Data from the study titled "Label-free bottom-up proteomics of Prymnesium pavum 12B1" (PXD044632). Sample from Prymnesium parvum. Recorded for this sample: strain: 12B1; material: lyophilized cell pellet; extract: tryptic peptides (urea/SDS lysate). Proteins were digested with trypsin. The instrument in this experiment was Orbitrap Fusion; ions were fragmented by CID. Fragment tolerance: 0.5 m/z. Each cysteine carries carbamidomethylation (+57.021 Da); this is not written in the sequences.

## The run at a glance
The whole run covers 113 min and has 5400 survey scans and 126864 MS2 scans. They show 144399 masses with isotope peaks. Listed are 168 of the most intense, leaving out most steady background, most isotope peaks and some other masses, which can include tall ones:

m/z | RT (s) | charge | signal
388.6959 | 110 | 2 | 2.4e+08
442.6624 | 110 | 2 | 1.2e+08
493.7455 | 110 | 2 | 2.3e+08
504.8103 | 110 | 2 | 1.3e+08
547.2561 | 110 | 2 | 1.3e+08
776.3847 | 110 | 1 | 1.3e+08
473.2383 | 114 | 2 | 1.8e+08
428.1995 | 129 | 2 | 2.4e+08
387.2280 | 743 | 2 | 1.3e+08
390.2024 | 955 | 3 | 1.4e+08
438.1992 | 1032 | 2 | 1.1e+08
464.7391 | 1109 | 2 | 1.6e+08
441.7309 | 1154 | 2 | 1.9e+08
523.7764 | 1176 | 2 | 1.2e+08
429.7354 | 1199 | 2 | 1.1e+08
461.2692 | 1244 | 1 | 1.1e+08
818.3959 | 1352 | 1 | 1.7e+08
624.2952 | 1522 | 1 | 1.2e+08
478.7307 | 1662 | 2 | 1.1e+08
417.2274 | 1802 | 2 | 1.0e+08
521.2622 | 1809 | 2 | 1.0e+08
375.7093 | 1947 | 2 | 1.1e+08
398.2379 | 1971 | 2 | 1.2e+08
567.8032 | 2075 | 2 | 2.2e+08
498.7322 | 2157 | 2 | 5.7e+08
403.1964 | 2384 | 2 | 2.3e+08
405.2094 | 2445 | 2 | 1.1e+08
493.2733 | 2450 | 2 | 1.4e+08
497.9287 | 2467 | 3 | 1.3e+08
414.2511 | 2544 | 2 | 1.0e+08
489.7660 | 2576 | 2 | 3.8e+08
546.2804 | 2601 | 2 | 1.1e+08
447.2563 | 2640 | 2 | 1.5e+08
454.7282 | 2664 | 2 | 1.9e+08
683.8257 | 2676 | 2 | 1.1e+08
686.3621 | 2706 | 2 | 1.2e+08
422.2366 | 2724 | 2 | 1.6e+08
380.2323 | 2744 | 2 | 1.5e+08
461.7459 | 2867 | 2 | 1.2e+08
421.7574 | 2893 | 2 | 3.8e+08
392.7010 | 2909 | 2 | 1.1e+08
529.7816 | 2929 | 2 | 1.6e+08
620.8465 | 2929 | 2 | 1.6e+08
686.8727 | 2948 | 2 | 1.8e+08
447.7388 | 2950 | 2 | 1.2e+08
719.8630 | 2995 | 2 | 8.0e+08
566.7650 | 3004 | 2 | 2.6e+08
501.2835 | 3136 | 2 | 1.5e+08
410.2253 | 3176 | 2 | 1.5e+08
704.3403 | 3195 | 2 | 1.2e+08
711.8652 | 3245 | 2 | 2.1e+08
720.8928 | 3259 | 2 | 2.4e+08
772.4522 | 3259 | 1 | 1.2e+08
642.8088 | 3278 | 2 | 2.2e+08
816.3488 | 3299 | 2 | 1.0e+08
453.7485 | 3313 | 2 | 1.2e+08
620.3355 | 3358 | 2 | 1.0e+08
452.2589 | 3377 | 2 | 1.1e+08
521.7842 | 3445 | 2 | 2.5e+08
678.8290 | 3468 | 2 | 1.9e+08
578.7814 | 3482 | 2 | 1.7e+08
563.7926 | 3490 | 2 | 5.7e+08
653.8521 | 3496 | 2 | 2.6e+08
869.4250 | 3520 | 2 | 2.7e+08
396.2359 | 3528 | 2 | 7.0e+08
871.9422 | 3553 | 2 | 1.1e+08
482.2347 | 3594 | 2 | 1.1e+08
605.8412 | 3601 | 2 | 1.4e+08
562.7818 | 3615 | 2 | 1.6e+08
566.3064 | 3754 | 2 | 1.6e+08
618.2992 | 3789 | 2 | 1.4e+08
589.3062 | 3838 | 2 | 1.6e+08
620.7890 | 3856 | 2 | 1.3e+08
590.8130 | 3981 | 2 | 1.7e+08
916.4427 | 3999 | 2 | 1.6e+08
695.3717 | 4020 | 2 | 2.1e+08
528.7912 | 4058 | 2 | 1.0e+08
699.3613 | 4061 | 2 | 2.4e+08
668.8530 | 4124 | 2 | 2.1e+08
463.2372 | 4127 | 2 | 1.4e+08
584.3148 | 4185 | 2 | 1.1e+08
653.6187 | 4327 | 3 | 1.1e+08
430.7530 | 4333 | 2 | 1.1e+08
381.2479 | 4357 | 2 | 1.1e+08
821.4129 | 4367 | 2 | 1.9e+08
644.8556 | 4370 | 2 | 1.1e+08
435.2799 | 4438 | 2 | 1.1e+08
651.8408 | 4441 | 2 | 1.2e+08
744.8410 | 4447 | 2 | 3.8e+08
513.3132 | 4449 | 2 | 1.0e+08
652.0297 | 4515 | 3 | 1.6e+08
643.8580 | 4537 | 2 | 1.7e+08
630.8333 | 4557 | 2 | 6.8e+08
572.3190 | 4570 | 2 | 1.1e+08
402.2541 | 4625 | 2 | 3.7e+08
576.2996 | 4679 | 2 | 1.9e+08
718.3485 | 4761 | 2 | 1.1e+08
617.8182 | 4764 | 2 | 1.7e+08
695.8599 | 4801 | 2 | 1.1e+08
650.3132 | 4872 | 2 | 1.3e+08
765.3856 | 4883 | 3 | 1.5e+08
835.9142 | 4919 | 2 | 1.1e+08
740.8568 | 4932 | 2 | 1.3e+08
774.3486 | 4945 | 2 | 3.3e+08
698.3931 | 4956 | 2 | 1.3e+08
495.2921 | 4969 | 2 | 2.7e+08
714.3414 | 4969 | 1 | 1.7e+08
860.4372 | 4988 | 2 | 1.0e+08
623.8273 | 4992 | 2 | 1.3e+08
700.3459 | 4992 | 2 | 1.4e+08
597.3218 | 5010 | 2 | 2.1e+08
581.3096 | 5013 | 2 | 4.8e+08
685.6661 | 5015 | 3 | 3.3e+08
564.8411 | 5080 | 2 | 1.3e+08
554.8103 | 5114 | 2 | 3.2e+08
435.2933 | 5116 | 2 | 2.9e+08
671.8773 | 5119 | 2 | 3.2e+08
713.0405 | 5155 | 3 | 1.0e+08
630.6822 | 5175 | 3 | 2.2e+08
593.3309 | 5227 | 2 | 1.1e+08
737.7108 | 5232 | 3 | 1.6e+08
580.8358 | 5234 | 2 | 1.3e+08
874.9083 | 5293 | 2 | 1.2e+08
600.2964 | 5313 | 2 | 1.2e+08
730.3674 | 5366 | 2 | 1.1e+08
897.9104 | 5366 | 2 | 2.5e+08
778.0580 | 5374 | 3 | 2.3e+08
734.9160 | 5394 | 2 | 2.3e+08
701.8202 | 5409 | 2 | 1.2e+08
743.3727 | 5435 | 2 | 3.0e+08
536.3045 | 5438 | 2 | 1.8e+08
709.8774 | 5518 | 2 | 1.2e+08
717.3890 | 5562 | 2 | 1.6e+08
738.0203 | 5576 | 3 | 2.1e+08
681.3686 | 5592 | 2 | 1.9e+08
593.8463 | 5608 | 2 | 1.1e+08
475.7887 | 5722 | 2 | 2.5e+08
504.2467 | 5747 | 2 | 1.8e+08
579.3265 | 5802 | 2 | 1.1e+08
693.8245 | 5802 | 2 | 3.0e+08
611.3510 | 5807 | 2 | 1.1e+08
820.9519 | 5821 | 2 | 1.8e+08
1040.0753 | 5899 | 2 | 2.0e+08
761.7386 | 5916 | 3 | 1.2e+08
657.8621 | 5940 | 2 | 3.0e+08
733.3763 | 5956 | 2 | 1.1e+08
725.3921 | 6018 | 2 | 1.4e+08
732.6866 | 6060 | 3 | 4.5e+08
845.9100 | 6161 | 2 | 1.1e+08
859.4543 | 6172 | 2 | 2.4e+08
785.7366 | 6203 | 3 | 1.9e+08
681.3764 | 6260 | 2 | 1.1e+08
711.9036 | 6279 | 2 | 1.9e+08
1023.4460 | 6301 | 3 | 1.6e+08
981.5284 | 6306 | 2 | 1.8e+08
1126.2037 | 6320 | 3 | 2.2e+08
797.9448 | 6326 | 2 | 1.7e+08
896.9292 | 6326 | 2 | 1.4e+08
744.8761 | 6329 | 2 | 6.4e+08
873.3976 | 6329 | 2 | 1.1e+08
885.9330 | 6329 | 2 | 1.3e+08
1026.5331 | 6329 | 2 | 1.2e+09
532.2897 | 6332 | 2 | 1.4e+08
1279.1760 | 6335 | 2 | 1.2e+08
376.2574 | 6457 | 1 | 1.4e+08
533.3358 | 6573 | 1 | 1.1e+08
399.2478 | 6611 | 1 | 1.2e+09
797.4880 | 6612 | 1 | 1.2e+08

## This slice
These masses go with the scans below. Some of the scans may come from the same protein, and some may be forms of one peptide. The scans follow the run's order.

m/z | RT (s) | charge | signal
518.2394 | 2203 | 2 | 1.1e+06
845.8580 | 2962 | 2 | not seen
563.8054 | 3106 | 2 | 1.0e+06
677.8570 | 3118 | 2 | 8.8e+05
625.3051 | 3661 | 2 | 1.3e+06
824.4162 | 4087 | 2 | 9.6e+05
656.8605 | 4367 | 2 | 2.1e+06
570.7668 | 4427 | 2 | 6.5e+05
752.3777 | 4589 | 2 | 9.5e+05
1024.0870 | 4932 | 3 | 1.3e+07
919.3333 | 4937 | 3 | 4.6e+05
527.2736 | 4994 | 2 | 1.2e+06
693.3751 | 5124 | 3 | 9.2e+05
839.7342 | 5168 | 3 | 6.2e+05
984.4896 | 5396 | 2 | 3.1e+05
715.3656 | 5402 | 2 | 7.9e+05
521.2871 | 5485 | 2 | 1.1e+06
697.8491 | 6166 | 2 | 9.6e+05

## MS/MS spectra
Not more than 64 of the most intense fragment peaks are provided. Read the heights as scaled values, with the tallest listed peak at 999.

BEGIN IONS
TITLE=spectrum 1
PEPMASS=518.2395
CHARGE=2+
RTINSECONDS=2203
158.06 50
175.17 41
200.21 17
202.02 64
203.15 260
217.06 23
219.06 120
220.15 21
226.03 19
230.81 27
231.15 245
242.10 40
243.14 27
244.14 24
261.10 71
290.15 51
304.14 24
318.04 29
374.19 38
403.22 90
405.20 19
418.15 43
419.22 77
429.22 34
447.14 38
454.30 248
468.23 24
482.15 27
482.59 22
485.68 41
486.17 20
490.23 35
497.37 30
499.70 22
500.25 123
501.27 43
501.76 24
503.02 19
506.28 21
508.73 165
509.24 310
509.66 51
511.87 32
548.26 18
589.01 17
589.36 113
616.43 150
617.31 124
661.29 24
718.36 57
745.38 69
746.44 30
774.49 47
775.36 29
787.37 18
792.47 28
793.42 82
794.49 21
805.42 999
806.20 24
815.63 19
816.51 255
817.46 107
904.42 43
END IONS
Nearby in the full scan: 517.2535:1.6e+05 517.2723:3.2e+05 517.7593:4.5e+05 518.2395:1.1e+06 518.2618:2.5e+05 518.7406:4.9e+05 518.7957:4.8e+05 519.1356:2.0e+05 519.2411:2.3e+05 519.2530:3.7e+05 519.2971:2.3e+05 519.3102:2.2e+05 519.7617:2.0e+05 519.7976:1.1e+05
Sequence: MVSEADVER (0.99)
Protein: Uncharacterized protein (AB1Y20_001598, A0AB34K876)
Peak identities:
y1: 175.17
a2: 203.15
b2: 231.15
a3: 290.15
y2: 304.14
y3: 403.22
a4: 419.22
b4-H2O: 429.22
b4: 447.14
a5: 490.23
b5-H2O or y4-H2O: 500.25
precursor-H2O²⁺: 509.24
y5: 589.36
y6: 718.36
y7-H2O: 787.37
y7: 805.42
y8: 904.42

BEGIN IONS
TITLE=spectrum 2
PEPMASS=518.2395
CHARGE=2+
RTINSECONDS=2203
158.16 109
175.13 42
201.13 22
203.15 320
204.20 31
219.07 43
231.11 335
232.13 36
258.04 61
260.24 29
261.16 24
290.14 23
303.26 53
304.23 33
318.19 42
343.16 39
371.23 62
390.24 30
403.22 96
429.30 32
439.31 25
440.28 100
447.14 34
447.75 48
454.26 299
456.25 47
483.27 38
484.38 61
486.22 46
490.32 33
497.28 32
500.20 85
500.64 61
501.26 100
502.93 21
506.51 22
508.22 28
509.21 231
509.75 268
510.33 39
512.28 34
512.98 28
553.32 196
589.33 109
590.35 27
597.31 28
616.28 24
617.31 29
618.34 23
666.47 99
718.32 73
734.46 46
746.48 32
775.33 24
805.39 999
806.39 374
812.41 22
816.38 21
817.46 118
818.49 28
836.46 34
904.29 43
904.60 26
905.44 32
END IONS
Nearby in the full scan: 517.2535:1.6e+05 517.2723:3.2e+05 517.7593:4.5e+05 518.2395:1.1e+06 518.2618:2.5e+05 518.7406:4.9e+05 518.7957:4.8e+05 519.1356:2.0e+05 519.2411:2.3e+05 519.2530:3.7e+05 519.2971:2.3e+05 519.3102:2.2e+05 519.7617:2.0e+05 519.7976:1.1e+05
Same precursor as scan 1 and at about the same time. Recurring here: that scan's b2, b4, y1, y3, y5, y6 and y7.
Sequence: MVSEADVER (0.99)
Protein: Uncharacterized protein (AB1Y20_001598, A0AB34K876)
Peak identities:
y1-NH3: 158.16
y1: 175.13
a2: 203.15
b2: 231.11
a3: 290.14
b3: 318.19
y3: 403.22
b4: 447.14
b5-H2O or y4-H2O: 500.20
y4-NH3: 501.26
precursor-H2O²⁺: 509.21
y5: 589.33
y5 isotope: 590.35
y6: 718.32
y7: 805.39
y7 isotope: 806.39

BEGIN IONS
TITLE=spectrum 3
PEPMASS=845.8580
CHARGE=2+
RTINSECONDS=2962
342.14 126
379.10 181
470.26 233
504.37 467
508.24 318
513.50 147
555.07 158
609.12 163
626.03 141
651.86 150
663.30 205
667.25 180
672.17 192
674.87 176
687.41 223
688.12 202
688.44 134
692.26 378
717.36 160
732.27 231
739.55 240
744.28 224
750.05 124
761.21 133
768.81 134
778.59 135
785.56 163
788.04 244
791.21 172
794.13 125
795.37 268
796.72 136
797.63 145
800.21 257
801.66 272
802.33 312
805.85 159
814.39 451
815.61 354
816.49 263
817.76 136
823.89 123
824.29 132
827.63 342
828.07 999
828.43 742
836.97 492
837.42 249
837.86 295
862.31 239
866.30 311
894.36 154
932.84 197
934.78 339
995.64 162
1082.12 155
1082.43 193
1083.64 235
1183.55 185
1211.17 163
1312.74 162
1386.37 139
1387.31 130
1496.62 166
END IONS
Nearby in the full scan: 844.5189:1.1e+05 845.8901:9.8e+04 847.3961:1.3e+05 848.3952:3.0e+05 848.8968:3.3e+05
Sequence: TNYETSEAQYEAER (0.99)
Protein: Uncharacterized protein (AB1Y20_001710, A0AB34KE15)
Peak identities:
b3: 379.10
y4: 504.37
b4: 508.24
b5: 609.12
y5: 667.25
y6: 795.37
precursor-H2O²⁺: 836.97
y7: 866.30
y8: 995.64
y9: 1082.43
y10: 1183.55
y11: 1312.74

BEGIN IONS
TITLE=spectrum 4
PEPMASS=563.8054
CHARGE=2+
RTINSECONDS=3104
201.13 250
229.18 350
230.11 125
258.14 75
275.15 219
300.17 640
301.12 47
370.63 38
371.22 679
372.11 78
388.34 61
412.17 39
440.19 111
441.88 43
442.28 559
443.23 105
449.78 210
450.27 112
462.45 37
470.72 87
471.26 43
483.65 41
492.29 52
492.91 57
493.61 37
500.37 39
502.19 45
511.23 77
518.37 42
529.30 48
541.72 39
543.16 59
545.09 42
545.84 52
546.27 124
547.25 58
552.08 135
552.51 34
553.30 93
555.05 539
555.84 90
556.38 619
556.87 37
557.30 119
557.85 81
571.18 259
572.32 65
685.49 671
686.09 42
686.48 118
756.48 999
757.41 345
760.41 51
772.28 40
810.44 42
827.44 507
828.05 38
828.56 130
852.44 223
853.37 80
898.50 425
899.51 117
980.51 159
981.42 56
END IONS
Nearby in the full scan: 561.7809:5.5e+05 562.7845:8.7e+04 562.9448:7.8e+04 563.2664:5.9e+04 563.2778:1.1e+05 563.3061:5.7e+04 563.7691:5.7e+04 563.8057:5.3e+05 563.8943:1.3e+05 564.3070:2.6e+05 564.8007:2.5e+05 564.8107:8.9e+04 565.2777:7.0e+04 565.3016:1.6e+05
Sequence: DLAAAEPAIQK (0.99)
Protein: Uncharacterized protein (AB1Y20_001598, A0AB34K876)
Peak identities:
a2: 201.13
b2: 229.18
y2-NH3: 258.14
y2: 275.15
b3: 300.17
b4: 371.22
b4 isotope: 372.11
y3: 388.34
b5: 442.28
b5 isotope: 443.23
y9²⁺: 449.78
precursor-H2O²⁺: 555.05
y5: 556.38
b6: 571.18
b6 isotope: 572.32
y6: 685.49
y7: 756.48
y7 isotope: 757.41
y8-NH3: 810.44
y8: 827.44
b9: 852.44
b9 isotope: 853.37
y9: 898.50
y9 isotope: 899.51
b10: 980.51
b10 isotope: 981.42

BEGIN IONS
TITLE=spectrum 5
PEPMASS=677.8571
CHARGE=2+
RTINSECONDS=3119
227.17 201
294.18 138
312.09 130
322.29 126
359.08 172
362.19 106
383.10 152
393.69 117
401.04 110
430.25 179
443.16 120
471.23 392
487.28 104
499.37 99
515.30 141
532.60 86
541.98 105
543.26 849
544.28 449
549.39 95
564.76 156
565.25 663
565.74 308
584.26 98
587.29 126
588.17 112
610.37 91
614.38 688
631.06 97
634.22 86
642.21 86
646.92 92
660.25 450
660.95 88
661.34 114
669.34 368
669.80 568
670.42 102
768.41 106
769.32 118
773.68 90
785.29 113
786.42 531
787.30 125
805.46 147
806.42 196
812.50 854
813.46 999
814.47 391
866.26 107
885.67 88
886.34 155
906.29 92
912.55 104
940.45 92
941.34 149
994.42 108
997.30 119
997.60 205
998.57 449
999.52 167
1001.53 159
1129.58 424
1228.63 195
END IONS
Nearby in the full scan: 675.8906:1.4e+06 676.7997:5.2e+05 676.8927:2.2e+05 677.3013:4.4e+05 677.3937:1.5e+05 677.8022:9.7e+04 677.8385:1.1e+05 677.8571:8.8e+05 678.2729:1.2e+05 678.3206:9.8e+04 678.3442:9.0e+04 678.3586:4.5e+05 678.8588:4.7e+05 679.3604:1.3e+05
Sequence: LIMGGAPQGPAGTGK (0.90)
Protein: Uncharacterized protein (AB1Y20_001598, A0AB34K876)
Peak identities:
b2: 227.17
y7²⁺: 294.18
y4: 362.19
y11²⁺: 471.23
y12²⁺: 499.37
a6: 515.30
b6: 543.26
y13²⁺: 565.25
y7: 587.29
precursor-H2O²⁺: 669.34
precursor-NH3²⁺: 669.80
b8: 768.41
y9: 812.50
y11: 940.45
y12: 997.60

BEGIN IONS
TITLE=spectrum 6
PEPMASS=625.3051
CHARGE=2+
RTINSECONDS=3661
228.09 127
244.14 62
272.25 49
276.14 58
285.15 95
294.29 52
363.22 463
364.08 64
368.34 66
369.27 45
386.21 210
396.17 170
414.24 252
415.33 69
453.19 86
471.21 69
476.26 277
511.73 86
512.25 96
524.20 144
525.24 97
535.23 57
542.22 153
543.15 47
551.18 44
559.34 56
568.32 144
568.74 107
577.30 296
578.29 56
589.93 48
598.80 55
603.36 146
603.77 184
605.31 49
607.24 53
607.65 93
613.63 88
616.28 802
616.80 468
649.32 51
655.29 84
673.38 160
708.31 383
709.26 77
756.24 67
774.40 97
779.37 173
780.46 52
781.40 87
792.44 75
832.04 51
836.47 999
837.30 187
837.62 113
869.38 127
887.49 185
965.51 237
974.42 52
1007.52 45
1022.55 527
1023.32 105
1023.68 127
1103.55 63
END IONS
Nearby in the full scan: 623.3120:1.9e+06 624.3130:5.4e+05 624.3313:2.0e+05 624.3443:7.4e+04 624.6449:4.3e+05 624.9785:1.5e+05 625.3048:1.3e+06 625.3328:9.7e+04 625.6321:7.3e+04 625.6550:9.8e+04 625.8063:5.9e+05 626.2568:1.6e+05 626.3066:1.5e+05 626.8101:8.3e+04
Sequence: GGIGEGAMTLSEK (0.99)
Protein: Uncharacterized protein (AB1Y20_001598, A0AB34K876)
Peak identities:
b3: 228.09
y2: 276.14
b4: 285.15
y3: 363.22
y3 isotope: 364.08
a5: 386.21
b5-H2O: 396.17
b5: 414.24
b5 isotope: 415.33
b6-H2O: 453.19
b6: 471.21
y4: 476.26
y10²⁺: 511.73
b7-H2O: 524.20
b7: 542.22
b7 isotope: 543.15
y11²⁺: 568.32
y5: 577.30
y5 isotope: 578.29
precursor-H2O²⁺: 616.28
b8-H2O: 655.29
b8: 673.38
y6: 708.31
y6 isotope: 709.26
b9: 774.40
y7: 779.37
y7 isotope: 780.46
y8: 836.47
y8 isotope: 837.30
b10-H2O: 869.38
b10: 887.49
y9: 965.51
b11: 974.42
y10: 1022.55
b12: 1103.55

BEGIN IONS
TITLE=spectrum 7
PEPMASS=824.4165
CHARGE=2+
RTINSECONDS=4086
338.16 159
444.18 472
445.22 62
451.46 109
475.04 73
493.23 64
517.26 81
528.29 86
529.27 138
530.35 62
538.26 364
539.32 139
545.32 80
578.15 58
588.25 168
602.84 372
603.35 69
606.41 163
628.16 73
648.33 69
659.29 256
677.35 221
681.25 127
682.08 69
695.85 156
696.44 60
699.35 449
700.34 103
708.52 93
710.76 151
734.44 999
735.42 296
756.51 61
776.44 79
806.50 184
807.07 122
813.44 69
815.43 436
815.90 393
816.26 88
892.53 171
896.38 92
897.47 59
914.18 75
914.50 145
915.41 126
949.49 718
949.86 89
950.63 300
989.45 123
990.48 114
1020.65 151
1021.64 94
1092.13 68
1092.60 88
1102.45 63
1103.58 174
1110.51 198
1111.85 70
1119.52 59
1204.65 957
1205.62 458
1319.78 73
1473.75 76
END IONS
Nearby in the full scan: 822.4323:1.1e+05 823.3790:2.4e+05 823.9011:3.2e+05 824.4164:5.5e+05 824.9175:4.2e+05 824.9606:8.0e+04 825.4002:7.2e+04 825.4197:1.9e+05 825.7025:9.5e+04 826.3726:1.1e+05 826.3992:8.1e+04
Sequence: LTNDPSAGGTPVSLYR (0.99)
Protein: Uncharacterized protein (AB1Y20_004817, A0AB34IZX8)
Peak identities:
y2: 338.16
b4: 444.18
b4 isotope: 445.22
y3: 451.46
y4: 538.26
y4 isotope: 539.32
y11-H2O²⁺: 545.32
y12²⁺: 602.84
b6: 628.16
b7-H2O: 681.25
b7-H2O isotope: 682.08
b7: 699.35
b7 isotope: 700.34
y14-H2O²⁺: 708.52
y6: 734.44
y6 isotope: 735.42
b8: 756.51
b9: 813.44
precursor-H2O²⁺: 815.43
y8: 892.53
b10-H2O: 896.38
b10: 914.50
y9: 949.49
y10: 1020.65
y10 isotope: 1021.64
b12-H2O: 1092.60
b12: 1110.51
y12: 1204.65
y12 isotope: 1205.62
y13: 1319.78
b15: 1473.75

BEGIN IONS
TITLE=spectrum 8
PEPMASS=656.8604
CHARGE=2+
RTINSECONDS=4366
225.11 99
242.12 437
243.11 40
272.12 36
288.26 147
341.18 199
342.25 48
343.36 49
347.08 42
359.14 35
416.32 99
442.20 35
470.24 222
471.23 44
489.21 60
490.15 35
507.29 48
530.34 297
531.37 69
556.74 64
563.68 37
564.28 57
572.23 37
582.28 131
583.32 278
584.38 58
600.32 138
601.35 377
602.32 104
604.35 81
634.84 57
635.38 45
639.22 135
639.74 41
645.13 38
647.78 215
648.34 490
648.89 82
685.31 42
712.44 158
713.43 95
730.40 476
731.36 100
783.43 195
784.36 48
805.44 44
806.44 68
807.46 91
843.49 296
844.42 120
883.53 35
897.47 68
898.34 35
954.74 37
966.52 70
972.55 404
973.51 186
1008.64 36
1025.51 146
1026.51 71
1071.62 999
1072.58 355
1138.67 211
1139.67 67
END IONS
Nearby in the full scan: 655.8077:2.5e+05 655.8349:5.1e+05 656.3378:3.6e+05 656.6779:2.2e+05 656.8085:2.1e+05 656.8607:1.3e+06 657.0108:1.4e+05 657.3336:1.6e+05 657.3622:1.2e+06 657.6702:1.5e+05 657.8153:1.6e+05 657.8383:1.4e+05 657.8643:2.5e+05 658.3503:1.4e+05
Sequence: IQVELEANQLR (0.99)
Protein: Uncharacterized protein (AB1Y20_001598, A0AB34K876)
Peak identities:
b2-NH3: 225.11
b2: 242.12
y2: 288.26
b3: 341.18
y3: 416.32
a4: 442.20
b4: 470.24
b4 isotope: 471.23
y4: 530.34
y4 isotope: 531.37
b5: 583.32
y10²⁺: 600.32
y5: 601.35
y5 isotope: 602.32
precursor-H2O²⁺: 648.34
b6: 712.44
b6 isotope: 713.43
y6: 730.40
y6 isotope: 731.36
b7: 783.43
b7 isotope: 784.36
y7: 843.49
y7 isotope: 844.42
b8: 897.47
b8 isotope: 898.34
y8: 972.55
y8 isotope: 973.51
b9-NH3: 1008.64
b9: 1025.51
b9 isotope: 1026.51
y9: 1071.62
y9 isotope: 1072.58
b10: 1138.67
b10 isotope: 1139.67

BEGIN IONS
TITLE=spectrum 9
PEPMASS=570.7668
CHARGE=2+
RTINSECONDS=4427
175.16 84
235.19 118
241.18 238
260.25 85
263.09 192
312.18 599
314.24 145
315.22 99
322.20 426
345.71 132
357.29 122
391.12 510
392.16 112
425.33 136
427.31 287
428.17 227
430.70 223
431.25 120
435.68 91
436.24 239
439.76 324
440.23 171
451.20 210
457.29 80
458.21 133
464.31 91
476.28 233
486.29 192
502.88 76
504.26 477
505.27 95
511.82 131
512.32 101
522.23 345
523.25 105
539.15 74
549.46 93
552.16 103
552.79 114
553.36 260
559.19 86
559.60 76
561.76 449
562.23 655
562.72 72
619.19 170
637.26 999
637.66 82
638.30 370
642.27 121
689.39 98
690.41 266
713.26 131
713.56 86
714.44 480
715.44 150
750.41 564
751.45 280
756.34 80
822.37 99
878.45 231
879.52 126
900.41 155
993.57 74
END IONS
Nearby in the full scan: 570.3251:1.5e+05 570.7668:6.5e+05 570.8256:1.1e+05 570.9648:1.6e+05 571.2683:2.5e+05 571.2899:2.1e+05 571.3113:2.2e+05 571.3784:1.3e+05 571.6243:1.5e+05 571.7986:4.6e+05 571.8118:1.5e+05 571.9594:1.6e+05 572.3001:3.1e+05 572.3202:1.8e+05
Sequence: FDQIDAEFR (0.99)
Protein: Uncharacterized protein (AB1Y20_001598, A0AB34K876)
Peak identities:
y1: 175.16
a2: 235.19
b2: 263.09
y2: 322.20
b3: 391.12
b3 isotope: 392.16
y7²⁺: 439.76
y3: 451.20
a4: 476.28
b4-H2O: 486.29
b4: 504.26
y4: 522.23
y4 isotope: 523.25
precursor-H2O²⁺: 562.23
b5: 619.19
y5: 637.26
b6: 690.41
y6: 750.41
y6 isotope: 751.45
y7: 878.45
y7 isotope: 879.52
y8: 993.57

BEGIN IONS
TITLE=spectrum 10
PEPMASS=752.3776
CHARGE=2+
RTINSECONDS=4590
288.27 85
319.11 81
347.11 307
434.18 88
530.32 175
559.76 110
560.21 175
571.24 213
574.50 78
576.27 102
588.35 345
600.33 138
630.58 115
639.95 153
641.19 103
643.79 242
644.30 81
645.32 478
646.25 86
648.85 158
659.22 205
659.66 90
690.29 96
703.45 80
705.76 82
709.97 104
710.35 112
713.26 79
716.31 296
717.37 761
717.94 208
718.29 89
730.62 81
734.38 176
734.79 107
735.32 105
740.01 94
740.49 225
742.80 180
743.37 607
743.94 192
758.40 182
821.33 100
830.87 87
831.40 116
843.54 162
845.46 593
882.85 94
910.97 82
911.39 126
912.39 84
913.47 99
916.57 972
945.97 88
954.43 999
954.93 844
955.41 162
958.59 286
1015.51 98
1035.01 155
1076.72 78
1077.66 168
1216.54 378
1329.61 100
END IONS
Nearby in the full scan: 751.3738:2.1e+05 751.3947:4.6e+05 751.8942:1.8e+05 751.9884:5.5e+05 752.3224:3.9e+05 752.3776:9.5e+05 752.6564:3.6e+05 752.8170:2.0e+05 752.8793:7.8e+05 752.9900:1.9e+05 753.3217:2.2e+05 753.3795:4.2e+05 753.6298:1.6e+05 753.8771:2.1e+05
Sequence: WTSNVASLDNQIR (0.99)
Protein: Uncharacterized protein (AB1Y20_001598, A0AB34K876)
Peak identities:
y2 or b2: 288.27
a3: 347.11
y4: 530.32
a5: 560.21
b5-NH3: 571.24
b5: 588.35
y5: 645.32
y5 isotope: 646.25
b6: 659.22
precursor-H2O²⁺: 743.37
y6: 758.40
a8: 831.40
y7: 845.46
y8: 916.57
y9: 1015.51
y11 or b11: 1216.54
b12: 1329.61

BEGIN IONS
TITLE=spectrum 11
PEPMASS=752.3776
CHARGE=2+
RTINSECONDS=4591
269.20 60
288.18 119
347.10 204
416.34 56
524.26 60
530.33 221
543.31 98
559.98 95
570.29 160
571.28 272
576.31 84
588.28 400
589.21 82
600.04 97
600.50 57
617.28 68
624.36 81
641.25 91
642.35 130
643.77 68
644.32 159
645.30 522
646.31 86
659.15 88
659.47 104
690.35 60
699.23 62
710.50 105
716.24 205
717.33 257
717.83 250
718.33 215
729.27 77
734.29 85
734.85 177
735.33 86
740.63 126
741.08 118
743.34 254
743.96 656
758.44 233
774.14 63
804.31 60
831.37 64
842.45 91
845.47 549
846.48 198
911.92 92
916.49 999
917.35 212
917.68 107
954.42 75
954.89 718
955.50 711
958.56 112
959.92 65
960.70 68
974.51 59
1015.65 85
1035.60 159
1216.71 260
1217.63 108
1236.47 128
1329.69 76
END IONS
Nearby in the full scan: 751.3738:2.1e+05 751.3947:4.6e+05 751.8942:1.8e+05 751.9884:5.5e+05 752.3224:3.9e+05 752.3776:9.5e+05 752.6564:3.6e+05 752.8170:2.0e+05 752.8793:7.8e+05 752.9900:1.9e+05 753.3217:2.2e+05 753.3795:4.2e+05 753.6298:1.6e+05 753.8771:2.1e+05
Same precursor as scan 10 and at about the same time. The peaks in common include scan 10's b5, b12, y4, y5, y6, y7, y8 and y9.
Sequence: WTSNVASLDNQIR (0.99)
Protein: Uncharacterized protein (AB1Y20_001598, A0AB34K876)
Peak identities:
b2 or y2: 288.18
a3: 347.10
y3: 416.34
y4: 530.33
b5-H2O: 570.29
b5-NH3: 571.28
b5: 588.28
b5 isotope: 589.21
b6-H2O: 641.25
b6-NH3: 642.35
y5: 645.30
y5 isotope: 646.31
y12²⁺ or b6: 659.47
b7-NH3: 729.27
precursor-H2O²⁺: 743.34
y6: 758.44
a8: 831.37
b8-NH3: 842.45
y7: 845.47
y7 isotope: 846.48
y8: 916.49
y8 isotope: 917.35
b9: 974.51
y9: 1015.65
y11: 1216.71
y11 isotope: 1217.63
b12: 1329.69

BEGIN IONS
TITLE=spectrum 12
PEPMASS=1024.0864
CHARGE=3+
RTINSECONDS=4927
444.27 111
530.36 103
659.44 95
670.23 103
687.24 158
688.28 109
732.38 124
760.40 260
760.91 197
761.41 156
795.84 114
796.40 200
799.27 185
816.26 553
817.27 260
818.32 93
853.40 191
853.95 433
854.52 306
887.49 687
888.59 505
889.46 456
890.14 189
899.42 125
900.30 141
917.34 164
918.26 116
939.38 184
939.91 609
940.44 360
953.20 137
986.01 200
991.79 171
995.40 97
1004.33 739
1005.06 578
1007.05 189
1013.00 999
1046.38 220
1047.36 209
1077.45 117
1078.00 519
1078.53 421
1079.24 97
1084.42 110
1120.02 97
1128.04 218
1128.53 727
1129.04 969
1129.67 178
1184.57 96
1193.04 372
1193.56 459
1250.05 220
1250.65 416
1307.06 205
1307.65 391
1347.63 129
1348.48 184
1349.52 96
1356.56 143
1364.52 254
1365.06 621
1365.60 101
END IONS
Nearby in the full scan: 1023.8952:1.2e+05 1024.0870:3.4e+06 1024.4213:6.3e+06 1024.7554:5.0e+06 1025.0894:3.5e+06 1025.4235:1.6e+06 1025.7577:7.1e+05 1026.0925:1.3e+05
Sequence: no reliable match

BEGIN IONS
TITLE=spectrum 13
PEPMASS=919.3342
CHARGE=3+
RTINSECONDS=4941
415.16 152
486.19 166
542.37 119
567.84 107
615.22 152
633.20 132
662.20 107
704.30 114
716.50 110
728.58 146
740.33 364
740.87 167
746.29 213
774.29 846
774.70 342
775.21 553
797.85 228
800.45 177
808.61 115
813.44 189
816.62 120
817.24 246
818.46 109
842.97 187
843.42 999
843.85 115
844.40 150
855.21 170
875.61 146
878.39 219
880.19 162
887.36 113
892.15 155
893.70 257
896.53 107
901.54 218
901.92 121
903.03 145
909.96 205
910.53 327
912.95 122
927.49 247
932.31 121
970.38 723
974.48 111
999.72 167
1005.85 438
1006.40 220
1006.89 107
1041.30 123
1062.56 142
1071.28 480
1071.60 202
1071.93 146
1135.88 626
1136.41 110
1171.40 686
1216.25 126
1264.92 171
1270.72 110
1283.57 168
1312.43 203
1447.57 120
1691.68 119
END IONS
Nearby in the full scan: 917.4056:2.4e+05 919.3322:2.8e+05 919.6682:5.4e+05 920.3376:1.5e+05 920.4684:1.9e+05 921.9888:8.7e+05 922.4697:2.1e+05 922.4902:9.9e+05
Sequence: IDWAEMADDDDDDDDEEDRDEAR (0.99)
Protein: Uncharacterized protein (AB1Y20_004817, A0AB34IZX8)
Peak identities:
b3: 415.16
b4: 486.19
y9²⁺: 567.84
b5: 615.22
y12²⁺: 740.33
b6: 746.29
y13²⁺: 797.85
b7: 817.24
y21³⁺: 843.42
y14²⁺: 855.21
y15²⁺: 912.95
b8: 932.31
y16²⁺: 970.38
y17²⁺: 1005.85
y18-H2O²⁺: 1062.56
y18²⁺: 1071.28
y19²⁺: 1135.88
y20²⁺: 1171.40
y21²⁺: 1264.92

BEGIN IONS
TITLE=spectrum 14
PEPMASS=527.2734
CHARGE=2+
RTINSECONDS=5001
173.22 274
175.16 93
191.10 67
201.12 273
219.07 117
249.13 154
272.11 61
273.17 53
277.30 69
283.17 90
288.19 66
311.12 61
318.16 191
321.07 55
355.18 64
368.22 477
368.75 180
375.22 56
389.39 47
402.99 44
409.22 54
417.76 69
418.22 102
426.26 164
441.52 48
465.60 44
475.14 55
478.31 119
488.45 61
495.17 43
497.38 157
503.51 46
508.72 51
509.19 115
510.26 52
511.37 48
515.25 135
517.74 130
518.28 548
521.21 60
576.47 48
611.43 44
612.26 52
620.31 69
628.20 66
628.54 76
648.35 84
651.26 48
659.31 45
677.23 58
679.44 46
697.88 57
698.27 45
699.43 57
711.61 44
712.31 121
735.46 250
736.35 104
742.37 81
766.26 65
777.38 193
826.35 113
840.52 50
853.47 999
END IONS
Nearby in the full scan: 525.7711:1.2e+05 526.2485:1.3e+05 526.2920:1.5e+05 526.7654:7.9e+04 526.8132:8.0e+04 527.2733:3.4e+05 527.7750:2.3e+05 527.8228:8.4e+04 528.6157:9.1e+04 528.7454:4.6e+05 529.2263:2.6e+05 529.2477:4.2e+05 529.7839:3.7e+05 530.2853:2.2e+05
Sequence: SLSDYLEVK (0.95)
Protein: Uncharacterized protein (AB1Y20_001598, A0AB34K876)
Peak identities:
a2: 173.22
b2: 201.12
b3: 288.19
y4: 488.45
precursor-H2O²⁺: 518.28
b6: 679.44
y6: 766.26
y7: 853.47

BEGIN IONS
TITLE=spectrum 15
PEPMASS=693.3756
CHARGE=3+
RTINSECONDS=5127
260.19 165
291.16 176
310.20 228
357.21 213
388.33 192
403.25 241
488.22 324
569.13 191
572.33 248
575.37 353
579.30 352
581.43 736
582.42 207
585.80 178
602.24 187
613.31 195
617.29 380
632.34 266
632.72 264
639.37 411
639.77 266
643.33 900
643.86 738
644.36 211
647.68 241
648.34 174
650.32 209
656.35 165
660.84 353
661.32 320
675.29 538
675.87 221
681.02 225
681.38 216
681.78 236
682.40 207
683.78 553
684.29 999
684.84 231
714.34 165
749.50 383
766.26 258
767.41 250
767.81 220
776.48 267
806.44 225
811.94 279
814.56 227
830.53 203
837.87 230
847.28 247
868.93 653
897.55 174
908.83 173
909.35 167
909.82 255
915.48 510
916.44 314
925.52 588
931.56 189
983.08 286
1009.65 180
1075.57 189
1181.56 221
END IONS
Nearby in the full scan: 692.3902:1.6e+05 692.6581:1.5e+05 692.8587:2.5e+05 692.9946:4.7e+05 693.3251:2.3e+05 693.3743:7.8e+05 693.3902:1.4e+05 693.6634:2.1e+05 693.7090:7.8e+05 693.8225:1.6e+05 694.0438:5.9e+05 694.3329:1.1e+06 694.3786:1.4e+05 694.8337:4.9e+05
Sequence: IDINAQQNHLTGVALLTEK (0.99)
Protein: Uncharacterized protein (AB1Y20_004817, A0AB34IZX8)
Peak identities:
y12²⁺: 648.34
y6-H2O: 656.35
y14²⁺: 776.48
y15²⁺: 811.94
y8: 830.53
y16²⁺: 868.93
b8: 897.55
y17²⁺: 925.52
y9: 931.56
y18²⁺: 983.08
y11: 1181.56

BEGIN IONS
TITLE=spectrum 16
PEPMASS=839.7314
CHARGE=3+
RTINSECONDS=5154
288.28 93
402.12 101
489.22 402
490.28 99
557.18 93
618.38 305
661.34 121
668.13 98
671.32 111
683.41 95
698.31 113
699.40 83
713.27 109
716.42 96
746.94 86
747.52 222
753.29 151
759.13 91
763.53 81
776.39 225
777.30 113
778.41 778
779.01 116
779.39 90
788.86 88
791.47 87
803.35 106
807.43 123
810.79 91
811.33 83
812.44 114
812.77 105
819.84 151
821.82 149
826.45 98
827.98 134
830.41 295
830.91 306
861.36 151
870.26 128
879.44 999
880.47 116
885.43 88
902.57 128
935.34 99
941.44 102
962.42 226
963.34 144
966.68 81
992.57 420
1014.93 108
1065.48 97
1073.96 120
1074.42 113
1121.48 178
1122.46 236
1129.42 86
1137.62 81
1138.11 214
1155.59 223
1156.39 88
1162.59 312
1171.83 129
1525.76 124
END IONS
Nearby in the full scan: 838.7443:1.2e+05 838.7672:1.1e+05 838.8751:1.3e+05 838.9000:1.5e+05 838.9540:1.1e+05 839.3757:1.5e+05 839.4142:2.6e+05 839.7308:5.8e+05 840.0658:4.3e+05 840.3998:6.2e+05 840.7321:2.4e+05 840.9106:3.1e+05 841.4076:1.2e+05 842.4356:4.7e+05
Sequence: LEQGNETALKDYYLTCESNLR (0.99)
Protein: Uncharacterized protein (AB1Y20_001598, A0AB34K876)
Peak identities:
y2: 288.28
y4: 489.22
y4 isotope: 490.28
y5: 618.38
b6: 671.32
b13²⁺: 763.53
y6: 778.41
b14²⁺: 819.84
y7-H2O or b15-H2O²⁺: 861.36
y7: 879.44
y7 isotope: 880.47
b16-H2O²⁺: 941.44
y8: 992.57
b17²⁺: 1014.93
y18²⁺: 1073.96
y19²⁺: 1138.11
y9: 1155.59
b13: 1525.76

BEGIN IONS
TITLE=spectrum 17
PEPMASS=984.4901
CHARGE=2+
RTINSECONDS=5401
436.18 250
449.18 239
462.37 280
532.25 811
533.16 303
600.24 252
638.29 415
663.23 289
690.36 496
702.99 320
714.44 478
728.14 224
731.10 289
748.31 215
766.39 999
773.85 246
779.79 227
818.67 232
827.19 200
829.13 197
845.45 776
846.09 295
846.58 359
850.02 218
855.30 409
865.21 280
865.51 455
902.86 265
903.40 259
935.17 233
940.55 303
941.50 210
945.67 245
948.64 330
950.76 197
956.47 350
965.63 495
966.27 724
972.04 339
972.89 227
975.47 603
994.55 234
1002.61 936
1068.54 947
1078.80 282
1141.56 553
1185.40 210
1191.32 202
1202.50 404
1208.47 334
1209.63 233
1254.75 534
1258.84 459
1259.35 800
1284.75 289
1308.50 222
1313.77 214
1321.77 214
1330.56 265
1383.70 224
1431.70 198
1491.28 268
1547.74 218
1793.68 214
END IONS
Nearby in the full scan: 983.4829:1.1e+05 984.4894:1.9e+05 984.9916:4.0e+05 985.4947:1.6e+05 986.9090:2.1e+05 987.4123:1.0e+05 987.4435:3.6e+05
Sequence: LSQQQELFEVQTTNFR (0.99)
Protein: Uncharacterized protein (AB1Y20_001598, A0AB34K876)
Peak identities:
y3: 436.18
y5: 638.29
b6: 714.44
y6-H2O: 748.31
y6: 766.39
y7: 865.51
b8-H2O: 956.47
precursor-H2O²⁺: 975.47
y8: 994.55
y9: 1141.56
b10: 1202.50
y10: 1254.75
b11: 1330.56
y11: 1383.70
b12: 1431.70

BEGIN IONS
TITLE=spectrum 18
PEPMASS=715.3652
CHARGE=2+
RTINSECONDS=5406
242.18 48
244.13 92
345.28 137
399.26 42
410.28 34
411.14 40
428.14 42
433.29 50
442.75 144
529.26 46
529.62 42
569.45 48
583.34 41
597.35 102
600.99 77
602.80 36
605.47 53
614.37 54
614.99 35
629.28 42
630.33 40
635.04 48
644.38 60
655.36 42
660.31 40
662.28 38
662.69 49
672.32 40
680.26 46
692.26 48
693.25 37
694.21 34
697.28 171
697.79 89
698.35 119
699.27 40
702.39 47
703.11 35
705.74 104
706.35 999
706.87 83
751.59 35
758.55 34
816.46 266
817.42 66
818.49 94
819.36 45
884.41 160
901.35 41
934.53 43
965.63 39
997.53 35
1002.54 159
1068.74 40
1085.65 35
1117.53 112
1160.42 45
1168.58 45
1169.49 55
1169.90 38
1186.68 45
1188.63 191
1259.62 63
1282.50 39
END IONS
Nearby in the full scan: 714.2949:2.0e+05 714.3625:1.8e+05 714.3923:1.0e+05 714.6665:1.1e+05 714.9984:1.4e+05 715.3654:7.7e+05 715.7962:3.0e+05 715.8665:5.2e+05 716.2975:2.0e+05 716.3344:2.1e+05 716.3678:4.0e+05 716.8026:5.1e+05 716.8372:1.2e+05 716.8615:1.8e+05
Sequence: QLADWTADLATPK (0.99)
Protein: Uncharacterized protein (AB1Y20_001598, A0AB34K876)
Peak identities:
b2: 242.18
y2: 244.13
y3: 345.28
y4-NH3: 399.26
b4-H2O: 410.28
b4-NH3: 411.14
b4: 428.14
y5: 529.26
b5-NH3: 597.35
b5: 614.37
y6: 644.38
b6-H2O: 697.28
precursor-H2O²⁺: 706.35
y8: 816.46
y8 isotope: 817.42
b8-NH3: 884.41
b8: 901.35
b9-NH3: 997.53
y9: 1002.54
b10: 1085.65
y10: 1117.53
b11-H2O: 1168.58
b11-NH3: 1169.49
b11: 1186.68
y11: 1188.63

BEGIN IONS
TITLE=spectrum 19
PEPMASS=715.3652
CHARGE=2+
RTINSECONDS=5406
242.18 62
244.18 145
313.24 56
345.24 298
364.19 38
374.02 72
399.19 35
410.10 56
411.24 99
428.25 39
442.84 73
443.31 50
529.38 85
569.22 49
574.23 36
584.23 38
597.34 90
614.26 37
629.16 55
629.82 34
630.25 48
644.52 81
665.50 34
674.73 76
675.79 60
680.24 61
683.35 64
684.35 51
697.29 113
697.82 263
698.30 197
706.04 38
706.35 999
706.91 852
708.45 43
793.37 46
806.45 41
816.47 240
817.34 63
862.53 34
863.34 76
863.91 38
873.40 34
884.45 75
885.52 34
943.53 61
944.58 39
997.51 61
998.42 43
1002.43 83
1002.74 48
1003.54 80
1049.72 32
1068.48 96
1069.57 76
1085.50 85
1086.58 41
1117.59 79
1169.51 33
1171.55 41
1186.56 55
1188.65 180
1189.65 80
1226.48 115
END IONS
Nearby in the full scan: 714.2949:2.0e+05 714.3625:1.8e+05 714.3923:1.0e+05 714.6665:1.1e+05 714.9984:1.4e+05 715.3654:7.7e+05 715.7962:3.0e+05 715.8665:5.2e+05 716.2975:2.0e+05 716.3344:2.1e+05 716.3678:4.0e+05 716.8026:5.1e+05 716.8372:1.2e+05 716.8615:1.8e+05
Same precursor as scan 18 and at about the same time. Shared peaks include that scan's y2, y3, y5, y6, y8, y9, y10 and y11.
Sequence: QLADWTADLATPK (0.99)
Protein: Uncharacterized protein (AB1Y20_001598, A0AB34K876)
Peak identities:
b2: 242.18
y2: 244.18
b3: 313.24
y3: 345.24
b4-NH3: 411.24
b4: 428.25
y5: 529.38
b5-NH3: 597.34
b5: 614.26
y6: 644.52
b6-H2O: 697.29
b6-NH3: 698.30
precursor-H2O²⁺: 706.35
y8: 816.47
y8 isotope: 817.34
a8: 873.40
b8-NH3: 884.45
b8-NH3 isotope: 885.52
b9-NH3: 997.51
b9-NH3 isotope: 998.42
y9: 1002.43
b10-NH3: 1068.48
b10-NH3 isotope: 1069.57
b10: 1085.50
b10 isotope: 1086.58
y10: 1117.59
b11-NH3: 1169.51
y11-NH3: 1171.55
b11: 1186.56
y11: 1188.65
y11 isotope: 1189.65

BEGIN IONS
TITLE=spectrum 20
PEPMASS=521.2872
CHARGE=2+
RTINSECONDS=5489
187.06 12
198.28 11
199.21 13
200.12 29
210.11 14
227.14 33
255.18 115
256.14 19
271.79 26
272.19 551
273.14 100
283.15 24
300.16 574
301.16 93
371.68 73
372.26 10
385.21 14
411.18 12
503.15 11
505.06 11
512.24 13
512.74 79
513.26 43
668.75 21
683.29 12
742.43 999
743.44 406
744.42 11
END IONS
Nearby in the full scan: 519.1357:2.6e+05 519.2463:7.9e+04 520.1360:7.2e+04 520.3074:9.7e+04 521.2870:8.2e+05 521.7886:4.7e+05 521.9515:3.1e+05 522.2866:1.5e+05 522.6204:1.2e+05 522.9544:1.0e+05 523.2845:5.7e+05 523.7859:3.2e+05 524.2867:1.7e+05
Sequence: WIPDLIER (0.85)
Protein: Uncharacterized protein (AB1Y20_001598, A0AB34K876)
Peak identities:
a2: 272.19
b2-NH3: 283.15
b2: 300.16
y6²⁺: 371.68
y4-NH3: 513.26
y6: 742.43
y6 isotope: 743.44

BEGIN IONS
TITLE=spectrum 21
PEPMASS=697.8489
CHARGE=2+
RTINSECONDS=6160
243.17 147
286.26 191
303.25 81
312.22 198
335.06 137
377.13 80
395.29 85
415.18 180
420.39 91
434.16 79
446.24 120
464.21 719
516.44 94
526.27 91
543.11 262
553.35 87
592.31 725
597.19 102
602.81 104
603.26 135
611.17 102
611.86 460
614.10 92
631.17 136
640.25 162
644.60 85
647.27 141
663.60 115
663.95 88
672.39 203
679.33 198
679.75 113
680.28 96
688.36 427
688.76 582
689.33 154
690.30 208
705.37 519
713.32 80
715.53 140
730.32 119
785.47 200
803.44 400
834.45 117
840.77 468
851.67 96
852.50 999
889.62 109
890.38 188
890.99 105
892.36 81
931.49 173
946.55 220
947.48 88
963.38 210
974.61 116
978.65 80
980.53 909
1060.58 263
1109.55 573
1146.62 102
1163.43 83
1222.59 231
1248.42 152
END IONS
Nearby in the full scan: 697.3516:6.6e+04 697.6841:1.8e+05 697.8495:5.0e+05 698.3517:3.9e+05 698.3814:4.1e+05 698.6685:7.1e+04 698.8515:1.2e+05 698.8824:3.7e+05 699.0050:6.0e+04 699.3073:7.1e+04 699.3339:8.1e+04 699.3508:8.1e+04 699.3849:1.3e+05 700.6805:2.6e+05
Sequence: TALEQFLQEGMK (0.99)
Protein: Uncharacterized protein (AB1Y20_001598, A0AB34K876)
Peak identities:
b3: 286.26
y3: 335.06
b4: 415.18
y4-H2O: 446.24
y4: 464.21
b5-NH3: 526.27
y5: 592.31
y10²⁺: 611.86
b6-H2O: 672.39
precursor-H2O²⁺: 688.76
b6: 690.30
y6: 705.37
b7-H2O: 785.47
b7: 803.44
y7-H2O: 834.45
y7: 852.50
b8: 931.49
y8: 980.53
b9: 1060.58
y9: 1109.55
y10: 1222.59

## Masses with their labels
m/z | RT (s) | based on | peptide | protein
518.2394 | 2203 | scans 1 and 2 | MVSEADVER | Uncharacterized protein (A0AB34K876)
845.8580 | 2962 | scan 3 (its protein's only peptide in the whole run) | TNYETSEAQYEAER | Uncharacterized protein (A0AB34KE15) (rests on one peptide)
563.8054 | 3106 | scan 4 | DLAAAEPAIQK | Uncharacterized protein (A0AB34K876)
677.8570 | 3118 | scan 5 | LIMGGAPQGPAGTGK | Uncharacterized protein (A0AB34K876)
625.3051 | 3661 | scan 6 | GGIGEGAMTLSEK | Uncharacterized protein (A0AB34K876)
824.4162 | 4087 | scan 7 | LTNDPSAGGTPVSLYR | Uncharacterized protein (A0AB34IZX8)
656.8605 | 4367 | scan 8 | IQVELEANQLR | Uncharacterized protein (A0AB34K876)
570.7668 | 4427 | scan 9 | FDQIDAEFR | Uncharacterized protein (A0AB34K876)
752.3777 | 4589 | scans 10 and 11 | WTSNVASLDNQIR | Uncharacterized protein (A0AB34K876)
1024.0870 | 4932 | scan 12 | unlabelled | -
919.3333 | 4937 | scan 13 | IDWAEMADDDDDDDDEEDRDEAR | Uncharacterized protein (A0AB34IZX8)
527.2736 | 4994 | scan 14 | SLSDYLEVK | Uncharacterized protein (A0AB34K876)
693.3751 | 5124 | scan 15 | IDINAQQNHLTGVALLTEK | Uncharacterized protein (A0AB34IZX8)
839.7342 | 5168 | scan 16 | LEQGNETALKDYYLTCESNLR | Uncharacterized protein (A0AB34K876)
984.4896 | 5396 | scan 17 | LSQQQELFEVQTTNFR | Uncharacterized protein (A0AB34K876)
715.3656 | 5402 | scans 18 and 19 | QLADWTADLATPK | Uncharacterized protein (A0AB34K876)
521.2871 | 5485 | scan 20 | WIPDLIER | Uncharacterized protein (A0AB34K876)
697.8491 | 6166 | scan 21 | TALEQFLQEGMK | Uncharacterized protein (A0AB34K876)

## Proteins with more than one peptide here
- Scans 1, 2, 4, 5, 6, 8, 9, 10, 11, 14, 16, 17, 18, 19, 20 and 21: 13 peptides of Uncharacterized protein (AB1Y20_001598, A0AB34K876). These scans cover residues 982-992, 1013-1024, 1256-1271, 1524-1532, 1570-1578, 1719-1739, 1848-1862, 2719-2727, 3150-3160, 3370-3382, 3414-3421, 4221-4233 and 4343-4355 of its 4575 residues.
- Scans 7, 13 and 15: 3 peptides of Uncharacterized protein (AB1Y20_004817, A0AB34IZX8). These scans cover residues 377-392, 405-423 and 447-469 of its 571 residues.